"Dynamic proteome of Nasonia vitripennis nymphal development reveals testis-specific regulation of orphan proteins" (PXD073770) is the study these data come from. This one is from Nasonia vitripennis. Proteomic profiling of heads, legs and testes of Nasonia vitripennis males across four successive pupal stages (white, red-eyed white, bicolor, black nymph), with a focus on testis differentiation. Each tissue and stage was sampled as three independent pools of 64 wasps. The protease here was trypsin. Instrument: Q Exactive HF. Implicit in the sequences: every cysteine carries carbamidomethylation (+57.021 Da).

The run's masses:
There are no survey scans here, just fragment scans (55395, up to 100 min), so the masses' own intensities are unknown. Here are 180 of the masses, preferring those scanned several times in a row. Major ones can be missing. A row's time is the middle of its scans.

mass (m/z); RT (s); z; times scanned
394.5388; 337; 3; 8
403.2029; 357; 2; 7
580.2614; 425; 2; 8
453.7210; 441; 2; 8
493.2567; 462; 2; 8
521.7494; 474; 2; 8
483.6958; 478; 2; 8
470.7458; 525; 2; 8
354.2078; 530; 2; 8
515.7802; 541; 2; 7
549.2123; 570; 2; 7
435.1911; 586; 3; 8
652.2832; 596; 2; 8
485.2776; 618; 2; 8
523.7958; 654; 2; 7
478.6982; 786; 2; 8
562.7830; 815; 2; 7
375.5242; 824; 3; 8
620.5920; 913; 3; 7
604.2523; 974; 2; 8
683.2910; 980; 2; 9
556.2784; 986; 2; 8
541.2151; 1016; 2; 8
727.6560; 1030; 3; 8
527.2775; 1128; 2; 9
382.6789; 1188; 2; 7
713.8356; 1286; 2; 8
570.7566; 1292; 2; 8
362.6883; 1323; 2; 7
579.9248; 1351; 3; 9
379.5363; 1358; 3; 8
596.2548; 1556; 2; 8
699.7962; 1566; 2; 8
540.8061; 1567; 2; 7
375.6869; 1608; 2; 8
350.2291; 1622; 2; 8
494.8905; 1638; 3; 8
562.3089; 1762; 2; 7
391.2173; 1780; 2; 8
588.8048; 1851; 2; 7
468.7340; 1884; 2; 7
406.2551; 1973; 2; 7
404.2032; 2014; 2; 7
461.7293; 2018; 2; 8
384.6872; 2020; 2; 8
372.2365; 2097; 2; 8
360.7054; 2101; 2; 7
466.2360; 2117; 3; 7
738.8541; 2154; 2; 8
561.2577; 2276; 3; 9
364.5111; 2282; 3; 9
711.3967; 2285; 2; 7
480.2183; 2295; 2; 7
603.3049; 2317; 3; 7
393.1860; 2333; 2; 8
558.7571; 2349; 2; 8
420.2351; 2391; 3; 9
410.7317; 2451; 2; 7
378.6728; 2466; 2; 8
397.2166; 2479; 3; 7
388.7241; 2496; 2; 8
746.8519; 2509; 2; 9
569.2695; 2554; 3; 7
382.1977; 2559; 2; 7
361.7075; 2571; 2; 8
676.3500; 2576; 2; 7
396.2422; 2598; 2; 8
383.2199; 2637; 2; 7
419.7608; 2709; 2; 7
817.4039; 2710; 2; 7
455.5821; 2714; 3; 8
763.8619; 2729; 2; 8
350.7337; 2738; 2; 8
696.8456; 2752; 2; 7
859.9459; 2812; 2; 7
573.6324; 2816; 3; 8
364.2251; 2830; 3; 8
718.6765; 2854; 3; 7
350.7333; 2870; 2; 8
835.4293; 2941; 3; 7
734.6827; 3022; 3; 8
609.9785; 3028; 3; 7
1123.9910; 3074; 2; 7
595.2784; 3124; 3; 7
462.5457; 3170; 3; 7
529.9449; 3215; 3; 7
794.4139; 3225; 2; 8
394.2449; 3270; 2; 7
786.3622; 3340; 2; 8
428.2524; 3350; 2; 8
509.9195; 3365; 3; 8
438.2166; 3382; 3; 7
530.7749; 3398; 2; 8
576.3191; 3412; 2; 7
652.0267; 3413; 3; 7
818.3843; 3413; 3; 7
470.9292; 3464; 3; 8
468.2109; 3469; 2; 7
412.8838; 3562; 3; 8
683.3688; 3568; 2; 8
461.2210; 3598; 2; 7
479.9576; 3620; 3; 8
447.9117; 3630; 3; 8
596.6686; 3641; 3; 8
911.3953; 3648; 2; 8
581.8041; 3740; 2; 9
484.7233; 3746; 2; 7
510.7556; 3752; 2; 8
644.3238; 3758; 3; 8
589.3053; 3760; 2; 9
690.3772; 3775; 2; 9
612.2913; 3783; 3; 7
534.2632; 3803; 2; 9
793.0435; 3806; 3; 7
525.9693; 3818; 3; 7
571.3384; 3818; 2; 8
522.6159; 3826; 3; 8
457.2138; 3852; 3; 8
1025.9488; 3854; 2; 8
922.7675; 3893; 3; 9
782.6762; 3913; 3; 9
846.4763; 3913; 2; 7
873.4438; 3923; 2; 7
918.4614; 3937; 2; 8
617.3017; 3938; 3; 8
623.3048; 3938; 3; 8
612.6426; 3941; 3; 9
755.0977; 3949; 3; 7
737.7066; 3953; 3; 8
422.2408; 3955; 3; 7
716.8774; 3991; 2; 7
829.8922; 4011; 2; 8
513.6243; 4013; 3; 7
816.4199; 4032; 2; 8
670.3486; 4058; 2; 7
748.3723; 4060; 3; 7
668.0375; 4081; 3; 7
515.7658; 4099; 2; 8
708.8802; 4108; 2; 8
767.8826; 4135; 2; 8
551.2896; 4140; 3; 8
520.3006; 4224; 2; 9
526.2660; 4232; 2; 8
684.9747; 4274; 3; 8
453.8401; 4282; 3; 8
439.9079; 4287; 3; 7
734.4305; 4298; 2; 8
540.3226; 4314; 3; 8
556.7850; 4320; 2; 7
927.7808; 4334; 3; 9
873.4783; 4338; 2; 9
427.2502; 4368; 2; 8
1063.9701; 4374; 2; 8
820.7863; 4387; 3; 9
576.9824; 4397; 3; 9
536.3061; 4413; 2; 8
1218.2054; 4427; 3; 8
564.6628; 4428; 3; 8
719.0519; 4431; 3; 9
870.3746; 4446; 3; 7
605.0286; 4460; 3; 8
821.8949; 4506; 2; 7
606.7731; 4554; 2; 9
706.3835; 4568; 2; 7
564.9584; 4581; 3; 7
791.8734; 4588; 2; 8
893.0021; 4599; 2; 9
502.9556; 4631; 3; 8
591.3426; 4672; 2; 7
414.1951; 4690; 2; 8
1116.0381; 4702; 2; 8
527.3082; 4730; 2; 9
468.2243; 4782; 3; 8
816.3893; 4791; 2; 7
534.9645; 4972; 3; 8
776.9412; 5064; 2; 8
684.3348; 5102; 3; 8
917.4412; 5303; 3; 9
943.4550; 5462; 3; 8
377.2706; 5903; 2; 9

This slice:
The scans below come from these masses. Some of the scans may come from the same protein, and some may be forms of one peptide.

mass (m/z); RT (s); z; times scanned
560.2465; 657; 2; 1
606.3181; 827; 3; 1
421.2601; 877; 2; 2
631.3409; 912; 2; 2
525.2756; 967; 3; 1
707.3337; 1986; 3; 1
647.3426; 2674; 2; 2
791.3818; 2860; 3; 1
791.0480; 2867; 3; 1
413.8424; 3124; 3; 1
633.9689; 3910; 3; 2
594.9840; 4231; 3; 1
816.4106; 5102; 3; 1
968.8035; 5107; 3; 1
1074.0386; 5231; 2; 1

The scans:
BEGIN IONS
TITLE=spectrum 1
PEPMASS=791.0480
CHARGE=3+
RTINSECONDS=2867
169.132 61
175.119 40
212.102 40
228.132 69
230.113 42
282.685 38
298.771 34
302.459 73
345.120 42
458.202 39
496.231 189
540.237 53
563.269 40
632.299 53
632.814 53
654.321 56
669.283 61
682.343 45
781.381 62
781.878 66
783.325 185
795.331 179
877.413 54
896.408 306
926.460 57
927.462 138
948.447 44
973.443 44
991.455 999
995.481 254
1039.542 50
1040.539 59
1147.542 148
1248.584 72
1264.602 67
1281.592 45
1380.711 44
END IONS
Identified fragments: {"y(7)": 795.331, "y(9)": 991.455, "y(9) 2+": 496.231, "y(11)": 1147.542, "y(12)": 1248.584, "b(6)": 669.283, "b(7)": 783.325, "b(8)": 896.408, "b(9)": 995.481, "b(12)": 1281.592, "y(9)-H2O": 973.443, "b(12)-H2O 2+": 632.299, "internal QT-H2O": 212.102, "internal NI": 228.132, "internal QT": 230.113}
Candidate peptides:
  SDHTEVNIVQTGVPVSEEDSTK [90%]

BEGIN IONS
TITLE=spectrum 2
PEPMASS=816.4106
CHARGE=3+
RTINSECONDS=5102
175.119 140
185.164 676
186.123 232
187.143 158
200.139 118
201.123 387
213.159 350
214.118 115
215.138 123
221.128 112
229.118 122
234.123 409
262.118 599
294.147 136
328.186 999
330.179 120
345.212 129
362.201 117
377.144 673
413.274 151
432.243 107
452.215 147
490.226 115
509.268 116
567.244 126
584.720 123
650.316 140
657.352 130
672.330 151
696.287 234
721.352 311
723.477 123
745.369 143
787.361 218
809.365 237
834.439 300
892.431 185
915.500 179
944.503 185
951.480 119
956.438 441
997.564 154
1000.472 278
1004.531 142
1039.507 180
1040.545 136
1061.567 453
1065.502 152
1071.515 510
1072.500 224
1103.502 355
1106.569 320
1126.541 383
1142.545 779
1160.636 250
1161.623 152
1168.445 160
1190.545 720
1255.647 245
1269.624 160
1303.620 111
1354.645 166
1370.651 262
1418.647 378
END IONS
Identified fragments: {"y(3)": 345.212, "y(4)": 432.243, "y(10)": 1106.569, "y(11)": 1269.624, "b(10)": 1065.502, "y(3)-NH3": 328.186, "b(6)-H2O": 672.330, "b(21)-NH3 2+": 1142.545}
Candidate peptides:
  DGKFEIFGGNIYGEFVELSPTK [60%]
  none of these [40%]
Likely co-fragmented peptide: NFDIAANVDYFTNK [z=2] - b(2) 262.118, y(3) 362.201, b(3) 377.144, b(4) 490.226, y(4) 509.268, y(6) 787.361, y(8) 1000.472, y(12) 1370.651

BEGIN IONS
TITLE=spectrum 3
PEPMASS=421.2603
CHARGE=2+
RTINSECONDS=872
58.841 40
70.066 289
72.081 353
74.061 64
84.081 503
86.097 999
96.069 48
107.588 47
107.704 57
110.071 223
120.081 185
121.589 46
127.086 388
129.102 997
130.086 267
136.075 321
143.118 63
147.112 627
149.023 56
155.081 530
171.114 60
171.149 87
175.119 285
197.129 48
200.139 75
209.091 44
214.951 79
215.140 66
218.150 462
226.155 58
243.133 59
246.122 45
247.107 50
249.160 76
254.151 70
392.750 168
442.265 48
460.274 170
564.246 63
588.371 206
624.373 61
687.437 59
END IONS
Identified fragments: {"y(1)": 147.112, "y(2)": 218.150, "y(4)": 460.274, "y(5)": 588.371, "y(6)": 687.437, "y(7) 2+": 392.750, "b(2)": 155.081, "b(3)": 254.151, "b(6)": 624.373, "y(1)-H2O": 129.102, "y(1)-NH3": 130.086, "y(2)-H2O": 200.139, "y(4)-H2O": 442.265, "a(2)": 127.086, "a(3)": 226.155, "internal PV": 197.129, "internal LE-CO": 215.140, "internal LE": 243.133, "immonium P": 70.066, "immonium V": 72.081, "immonium K-NH3": 84.081, "immonium L/I": 86.097}
Candidate peptides:
  GPVKLEAK [99%]

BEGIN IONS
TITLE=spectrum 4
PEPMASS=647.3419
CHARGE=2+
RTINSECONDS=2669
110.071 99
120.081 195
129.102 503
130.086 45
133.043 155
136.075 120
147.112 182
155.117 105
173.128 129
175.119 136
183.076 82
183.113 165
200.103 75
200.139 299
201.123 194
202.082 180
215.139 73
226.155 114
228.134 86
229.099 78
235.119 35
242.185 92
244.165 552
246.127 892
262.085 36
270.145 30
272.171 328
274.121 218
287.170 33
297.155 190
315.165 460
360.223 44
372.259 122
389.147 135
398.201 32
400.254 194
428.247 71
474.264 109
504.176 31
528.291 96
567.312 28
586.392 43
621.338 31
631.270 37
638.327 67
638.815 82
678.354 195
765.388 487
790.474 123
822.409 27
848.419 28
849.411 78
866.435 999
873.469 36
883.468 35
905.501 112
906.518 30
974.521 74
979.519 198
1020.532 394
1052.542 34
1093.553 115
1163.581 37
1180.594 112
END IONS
Identified fragments: {"y(1)": 147.112, "y(3)": 360.223, "y(4)": 474.264, "y(5)": 621.338, "y(6)": 678.354, "y(7)": 765.388, "y(8)": 866.435, "y(9)": 979.519, "y(10)": 1093.553, "y(11)": 1180.594, "b(2)": 201.123, "b(3)": 315.165, "b(4)": 428.247, "y(1)-H2O": 129.102, "y(1)-NH3": 130.086, "y(8)-H2O": 848.419, "y(8)-NH3": 849.411, "b(2)-H2O": 183.113, "b(3)-H2O": 297.155, "a(2)": 173.128, "a(3)": 287.170, "a(4)": 400.254, "internal NI-CO": 200.139, "internal SN": 202.082, "internal IT": 215.139, "internal NI": 228.134, "immonium F": 120.081}
Candidate peptides:
  ISNITSGFNNVK [99%]

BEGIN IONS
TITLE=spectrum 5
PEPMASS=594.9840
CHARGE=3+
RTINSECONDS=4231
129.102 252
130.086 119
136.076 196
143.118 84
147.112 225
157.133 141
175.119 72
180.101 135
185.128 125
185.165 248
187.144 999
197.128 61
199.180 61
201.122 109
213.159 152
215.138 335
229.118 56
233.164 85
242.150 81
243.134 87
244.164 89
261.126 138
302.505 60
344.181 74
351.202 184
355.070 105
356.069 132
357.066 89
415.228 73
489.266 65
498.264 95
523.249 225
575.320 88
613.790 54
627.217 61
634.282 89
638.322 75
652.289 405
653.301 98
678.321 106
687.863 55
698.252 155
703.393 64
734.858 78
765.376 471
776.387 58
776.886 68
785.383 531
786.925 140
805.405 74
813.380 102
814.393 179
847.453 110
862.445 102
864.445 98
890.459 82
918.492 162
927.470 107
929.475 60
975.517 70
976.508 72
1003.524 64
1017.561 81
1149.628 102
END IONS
Identified fragments: {"y(1)": 147.112, "y(3)": 351.202, "y(5)": 523.249, "y(6)": 652.289, "y(7)": 765.376, "y(8)": 864.445, "b(7)": 847.453, "b(8)": 918.492, "b(9)": 1017.561, "y(1)-H2O": 129.102, "y(1)-NH3": 130.086, "y(6)-H2O": 634.282, "b(7)-H2O 2+": 415.228}
Candidate peptides:
  IKELFTDAVIEGDGFK picked at isotope +1 [90%]

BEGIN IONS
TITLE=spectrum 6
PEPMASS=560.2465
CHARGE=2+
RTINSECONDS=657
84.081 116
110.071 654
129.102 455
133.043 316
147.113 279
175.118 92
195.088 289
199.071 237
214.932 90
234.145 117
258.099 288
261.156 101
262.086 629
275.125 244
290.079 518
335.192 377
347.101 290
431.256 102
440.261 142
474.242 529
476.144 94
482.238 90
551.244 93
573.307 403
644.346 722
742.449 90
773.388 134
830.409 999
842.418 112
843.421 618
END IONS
Identified fragments: {"y(1)": 175.118, "y(4)": 474.242, "y(5)": 573.307, "y(6)": 644.346, "y(7)": 773.388, "y(8)": 830.409, "b(2)": 290.079, "b(3)": 347.101, "b(4)": 476.144, "a(1)": 133.043, "a(2)": 262.086, "parent-H2O 2+": 551.244}
Candidate peptides:
  CEGEAVANNR [99%]

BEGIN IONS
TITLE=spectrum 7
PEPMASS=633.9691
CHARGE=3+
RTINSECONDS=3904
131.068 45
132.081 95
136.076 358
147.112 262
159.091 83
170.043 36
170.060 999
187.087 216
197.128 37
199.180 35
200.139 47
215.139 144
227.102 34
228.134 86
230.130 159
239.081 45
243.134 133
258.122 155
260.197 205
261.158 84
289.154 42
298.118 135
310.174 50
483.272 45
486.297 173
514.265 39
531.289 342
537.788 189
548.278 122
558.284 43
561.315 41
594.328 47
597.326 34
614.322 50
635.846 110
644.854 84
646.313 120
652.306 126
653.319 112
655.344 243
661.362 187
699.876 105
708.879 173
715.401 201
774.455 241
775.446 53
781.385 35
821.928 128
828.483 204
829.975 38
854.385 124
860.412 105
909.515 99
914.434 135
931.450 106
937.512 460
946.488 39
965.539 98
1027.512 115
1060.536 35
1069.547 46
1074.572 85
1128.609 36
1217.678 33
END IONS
Identified fragments: none made
Candidate peptides: unidentified
Some peaks fit a peptide that may have been co-isolated: RVYEILYHLTQPEIK [z=3] - y(1) 147.112, y(2) 260.197, b(5) 661.362, y(6) 715.401, b(6) 774.455, y(7) 828.483, b(7) 937.512, y(8) 965.539, b(8) 1074.572, y(9) 1128.609

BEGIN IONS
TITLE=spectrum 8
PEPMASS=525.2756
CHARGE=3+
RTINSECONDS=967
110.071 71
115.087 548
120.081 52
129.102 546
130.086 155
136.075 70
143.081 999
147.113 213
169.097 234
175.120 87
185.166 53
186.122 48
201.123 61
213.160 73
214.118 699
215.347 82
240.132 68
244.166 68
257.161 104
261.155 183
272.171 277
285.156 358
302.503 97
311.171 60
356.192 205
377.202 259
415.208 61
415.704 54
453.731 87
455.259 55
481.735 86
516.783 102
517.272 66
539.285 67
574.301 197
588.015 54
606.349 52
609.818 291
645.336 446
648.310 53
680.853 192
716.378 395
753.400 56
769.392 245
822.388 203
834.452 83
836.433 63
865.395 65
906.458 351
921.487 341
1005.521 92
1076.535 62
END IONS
Identified fragments: {"y(1)": 147.113, "y(3)": 261.155, "y(8)": 769.392, "y(9)": 906.458, "y(9) 2+": 453.731, "y(10)": 1005.521, "y(12) 2+": 574.301, "y(13) 2+": 609.818, "y(14) 2+": 645.336, "y(15) 2+": 680.853, "y(16) 2+": 716.378, "b(2)": 143.081, "b(3)": 214.118, "b(4)": 285.156, "b(5)": 356.192, "y(1)-H2O": 129.102, "y(1)-NH3": 130.086, "a(2)": 115.087, "a(3)": 186.122, "a(4)": 257.161, "immonium H": 110.071}
Candidate peptides:
  AAAAAAAAVHSAHNVGGK [99%]

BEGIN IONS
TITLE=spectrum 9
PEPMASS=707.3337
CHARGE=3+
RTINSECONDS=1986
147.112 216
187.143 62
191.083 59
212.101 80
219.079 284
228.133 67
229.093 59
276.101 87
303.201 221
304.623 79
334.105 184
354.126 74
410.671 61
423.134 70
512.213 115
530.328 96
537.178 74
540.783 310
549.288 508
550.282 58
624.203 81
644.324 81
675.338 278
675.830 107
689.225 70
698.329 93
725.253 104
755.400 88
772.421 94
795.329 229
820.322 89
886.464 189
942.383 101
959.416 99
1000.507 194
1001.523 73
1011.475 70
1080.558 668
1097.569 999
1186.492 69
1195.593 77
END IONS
Identified fragments: {"y(1)": 147.112, "y(3)": 303.201, "y(5)": 530.328, "y(7)": 772.421, "y(8)": 886.464, "y(9)": 1000.507, "y(10)": 1097.569, "y(10) 2+": 549.288, "b(2)": 276.101, "b(3)": 423.134, "b(4)": 537.178, "b(5)": 624.203, "b(6)": 725.253, "y(7)-NH3": 755.400, "y(10)-NH3": 1080.558, "y(10)-NH3 2+": 540.783, "b(2)-CH4SO": 212.101, "b(7)-H2O": 820.322, "b(9)-CH4SO": 959.416, "internal IN": 228.133, "internal NN": 229.093}
Candidate peptides:
  M[Oxidation]QM[Oxidation]NSTINAPNNNQNLGVK [99%]

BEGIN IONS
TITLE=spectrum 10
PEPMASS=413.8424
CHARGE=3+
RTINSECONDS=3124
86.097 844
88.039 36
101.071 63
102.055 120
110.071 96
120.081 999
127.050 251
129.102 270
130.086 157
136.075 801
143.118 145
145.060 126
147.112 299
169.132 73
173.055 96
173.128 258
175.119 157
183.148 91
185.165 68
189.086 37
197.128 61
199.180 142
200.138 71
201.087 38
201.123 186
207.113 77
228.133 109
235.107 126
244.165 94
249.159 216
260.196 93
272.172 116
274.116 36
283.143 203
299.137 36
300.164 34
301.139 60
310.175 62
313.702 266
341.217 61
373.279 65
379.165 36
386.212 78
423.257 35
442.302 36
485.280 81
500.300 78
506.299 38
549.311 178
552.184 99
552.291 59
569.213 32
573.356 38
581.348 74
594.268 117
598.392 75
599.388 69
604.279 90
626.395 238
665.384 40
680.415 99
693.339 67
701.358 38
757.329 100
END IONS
Identified fragments: none made
Candidate peptides: unknown

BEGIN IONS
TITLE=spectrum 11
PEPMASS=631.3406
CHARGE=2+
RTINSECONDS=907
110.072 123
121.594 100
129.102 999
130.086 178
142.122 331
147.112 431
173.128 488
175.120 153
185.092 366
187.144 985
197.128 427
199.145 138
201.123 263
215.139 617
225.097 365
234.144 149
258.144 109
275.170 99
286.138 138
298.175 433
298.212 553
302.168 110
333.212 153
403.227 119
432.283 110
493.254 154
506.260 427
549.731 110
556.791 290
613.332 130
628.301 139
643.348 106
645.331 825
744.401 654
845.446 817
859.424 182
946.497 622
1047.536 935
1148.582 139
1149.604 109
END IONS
Identified fragments: {"y(1)": 147.112, "y(2)": 275.170, "y(3)": 403.227, "y(5)": 645.331, "y(6)": 744.401, "y(7)": 845.446, "y(8)": 946.497, "y(9)": 1047.536, "y(10)": 1148.582, "b(2)": 215.139, "y(1)-H2O": 129.102, "y(1)-NH3": 130.086, "y(2)-NH3": 258.144, "y(5)-NH3": 628.301, "b(2)-H2O": 197.128, "b(3)-H2O": 298.175, "a(2)": 187.144, "internal TV-CO": 173.128, "internal TV": 201.123, "internal TTV": 302.168}
Candidate peptides:
  ITTTTVNQQQK [99%]

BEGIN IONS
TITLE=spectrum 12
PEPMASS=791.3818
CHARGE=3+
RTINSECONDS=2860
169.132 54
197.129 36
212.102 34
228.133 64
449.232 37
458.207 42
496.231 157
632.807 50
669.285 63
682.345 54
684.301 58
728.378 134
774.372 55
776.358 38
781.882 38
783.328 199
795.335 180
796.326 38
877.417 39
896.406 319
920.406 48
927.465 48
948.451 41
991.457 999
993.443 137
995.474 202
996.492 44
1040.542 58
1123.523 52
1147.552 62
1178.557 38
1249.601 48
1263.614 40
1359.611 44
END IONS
Identified fragments: {"y(7)": 795.335, "y(9)": 991.457, "y(9) 2+": 496.231, "y(11)": 1147.552, "b(6)": 669.285, "b(7)": 783.328, "b(8)": 896.406, "b(9)": 995.474, "b(10)": 1123.523, "y(13)-NH3": 1359.611, "b(12)-H2O": 1263.614, "internal VP-CO": 169.132, "internal VP": 197.129, "internal NI": 228.133}
Candidate peptides:
  SDHTEVNIVQTGVPVSEEDSTK picked at isotope +1 [90%]

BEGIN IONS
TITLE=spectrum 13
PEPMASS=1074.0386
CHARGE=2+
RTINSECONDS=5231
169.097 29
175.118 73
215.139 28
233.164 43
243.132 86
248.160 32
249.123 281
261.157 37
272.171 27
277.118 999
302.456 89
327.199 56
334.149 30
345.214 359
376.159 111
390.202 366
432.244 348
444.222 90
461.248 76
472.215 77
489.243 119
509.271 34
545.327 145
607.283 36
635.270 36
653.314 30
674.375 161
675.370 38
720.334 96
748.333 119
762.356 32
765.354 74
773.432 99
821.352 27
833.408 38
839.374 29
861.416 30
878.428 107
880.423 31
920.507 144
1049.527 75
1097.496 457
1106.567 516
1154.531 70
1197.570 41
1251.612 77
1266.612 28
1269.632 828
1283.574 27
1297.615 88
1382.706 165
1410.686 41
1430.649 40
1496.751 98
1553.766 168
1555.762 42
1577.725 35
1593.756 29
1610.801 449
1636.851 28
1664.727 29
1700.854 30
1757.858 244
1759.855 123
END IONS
Identified fragments: {"y(2)": 248.160, "y(3)": 345.214, "y(4)": 432.244, "y(5)": 545.327, "y(6)": 674.375, "y(7)": 773.432, "y(8)": 920.507, "y(10)": 1106.567, "y(11)": 1269.632, "y(12)": 1382.706, "y(13)": 1496.751, "y(14)": 1553.766, "y(15)": 1610.801, "y(16)": 1757.858, "b(2)": 277.118, "b(3)": 390.202, "b(7)": 765.354, "b(8)": 878.428, "y(3)-H2O": 327.199, "y(11)-H2O": 1251.612, "y(15)-NH3": 1593.756, "b(7)-NH3": 748.333, "b(8)-NH3": 861.416, "a(2)": 249.123, "internal EI-CO": 215.139, "internal IF-CO": 233.164, "internal EI": 243.132, "internal IF": 261.157, "internal FGGN": 376.159}
Candidate peptides:
  FEIFGGNIYGEFVELSPTK [99%]

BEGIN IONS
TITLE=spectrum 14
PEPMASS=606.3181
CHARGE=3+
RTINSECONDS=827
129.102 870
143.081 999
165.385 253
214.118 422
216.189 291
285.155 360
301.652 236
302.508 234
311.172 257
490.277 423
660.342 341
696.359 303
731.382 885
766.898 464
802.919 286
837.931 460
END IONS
Compared with scan 8, this peptide measures about 243.13 Da heavier. The peaks in common include scan 8's b(2), b(3) and b(4). Shifted by that mass, divided by the ion's charge: scan 8's y(13) 2+ to 731.382 (y(15) 2+ here), y(14) 2+ to 766.898 (y(16) 2+ here), y(16) 2+ to 837.931 (y(18) 2+ here).
Identified fragments: {"y(13) 2+": 660.342, "y(15) 2+": 731.382, "y(16) 2+": 766.898, "y(18) 2+": 837.931, "b(2)": 143.081, "b(3)": 214.118, "b(4)": 285.155, "y(1)-H2O": 129.102}
Candidate peptides:
  AAAAAAAAVHSAHNVGGKDK [90%]

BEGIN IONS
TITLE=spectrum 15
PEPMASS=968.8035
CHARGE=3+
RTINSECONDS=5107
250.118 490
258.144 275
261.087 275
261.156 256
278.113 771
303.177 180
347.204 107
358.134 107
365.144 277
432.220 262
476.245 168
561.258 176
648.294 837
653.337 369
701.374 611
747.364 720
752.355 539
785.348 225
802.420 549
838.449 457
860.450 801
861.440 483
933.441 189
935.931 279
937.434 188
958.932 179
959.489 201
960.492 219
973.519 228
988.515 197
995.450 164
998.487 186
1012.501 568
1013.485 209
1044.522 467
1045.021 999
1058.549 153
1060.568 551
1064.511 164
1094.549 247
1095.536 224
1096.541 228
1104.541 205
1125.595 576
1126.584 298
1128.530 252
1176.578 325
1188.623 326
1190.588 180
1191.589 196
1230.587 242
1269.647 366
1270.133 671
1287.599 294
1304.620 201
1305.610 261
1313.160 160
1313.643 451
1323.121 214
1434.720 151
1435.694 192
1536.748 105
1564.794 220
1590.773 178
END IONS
Identified fragments: {"y(2)": 303.177, "y(3)": 432.220, "y(4)": 561.258, "y(5)": 648.294, "y(6)": 747.364, "y(7)": 860.450, "y(8)": 973.519, "y(9)": 1060.568, "y(10)": 1188.623, "b(4)": 358.134, "b(9)": 785.348, "y(17)-NH3 2+": 937.434, "b(11)-NH3": 995.450, "internal VTG": 258.144}
Candidate peptides:
  NDGALGGEANLDSVTGGWQSLLVSEEQR picked at isotope +2 [85%]
  none of these [15%]

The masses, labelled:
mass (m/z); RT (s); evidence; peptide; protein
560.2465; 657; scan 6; CEGEAVANNR; Activator of Hsp90 ATPase AHSA1-like N-terminal domain-containing protein (A0A7M7LMP7)
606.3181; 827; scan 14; AAAAAAAAVHSAHNVGGKDK; RalBP1-associated Eps domain-containing protein 1 (A0A7M7Q6Q1)
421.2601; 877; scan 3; GPVKLEAK; Activator of Hsp90 ATPase AHSA1-like N-terminal domain-containing protein (A0A7M7LMP7)
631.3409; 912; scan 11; ITTTTVNQQQK; Activator of Hsp90 ATPase AHSA1-like N-terminal domain-containing protein (A0A7M7LMP7)
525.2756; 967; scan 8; AAAAAAAAVHSAHNVGGK; RalBP1-associated Eps domain-containing protein 1 (A0A7M7Q6Q1)
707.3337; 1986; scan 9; M[Oxidation]QM[Oxidation]NSTINAPNNNQNLGVK; Activator of Hsp90 ATPase AHSA1-like N-terminal domain-containing protein (A0A7M7LMP7)
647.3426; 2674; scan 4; ISNITSGFNNVK; Activator of Hsp90 ATPase AHSA1-like N-terminal domain-containing protein (A0A7M7LMP7)
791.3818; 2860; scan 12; SDHTEVNIVQTGVPVSEEDSTK picked at isotope +1; Activator of Hsp90 ATPase AHSA1-like N-terminal domain-containing protein (A0A7M7LMP7)
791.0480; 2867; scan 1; SDHTEVNIVQTGVPVSEEDSTK; Activator of Hsp90 ATPase AHSA1-like N-terminal domain-containing protein (A0A7M7LMP7)
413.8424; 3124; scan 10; unknown; -
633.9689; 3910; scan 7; unknown; -
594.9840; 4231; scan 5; IKELFTDAVIEGDGFK picked at isotope +1; Activator of Hsp90 ATPase AHSA1-like N-terminal domain-containing protein (A0A7M7LMP7)
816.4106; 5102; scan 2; DGKFEIFGGNIYGEFVELSPTK (uncertain); Activator of Hsp90 ATPase AHSA1-like N-terminal domain-containing protein (A0A7M7LMP7), if the peptide is right
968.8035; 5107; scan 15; NDGALGGEANLDSVTGGWQSLLVSEEQR picked at isotope +2; RalBP1-associated Eps domain-containing protein 1 (A0A7M7Q6Q1)
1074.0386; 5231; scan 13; FEIFGGNIYGEFVELSPTK; Activator of Hsp90 ATPase AHSA1-like N-terminal domain-containing protein (A0A7M7LMP7)

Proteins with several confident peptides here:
- Scans 1, 3, 4, 5, 6, 9, 11, 12 and 13: 8 peptides of Activator of Hsp90 ATPase AHSA1-like N-terminal domain-containing protein (100114424, A0A7M7LMP7). These scans cover residues 40-55, 64-73, 177-218, 242-249, 254-272 and 298-319 of its 340 residues. Scan 2 may belong here too.
- Scans 8, 14 and 15: 3 peptides of RalBP1-associated Eps domain-containing protein 1 (A0A7M7Q6Q1). These scans cover residues 175-202 and 371-390 of its 691 residues.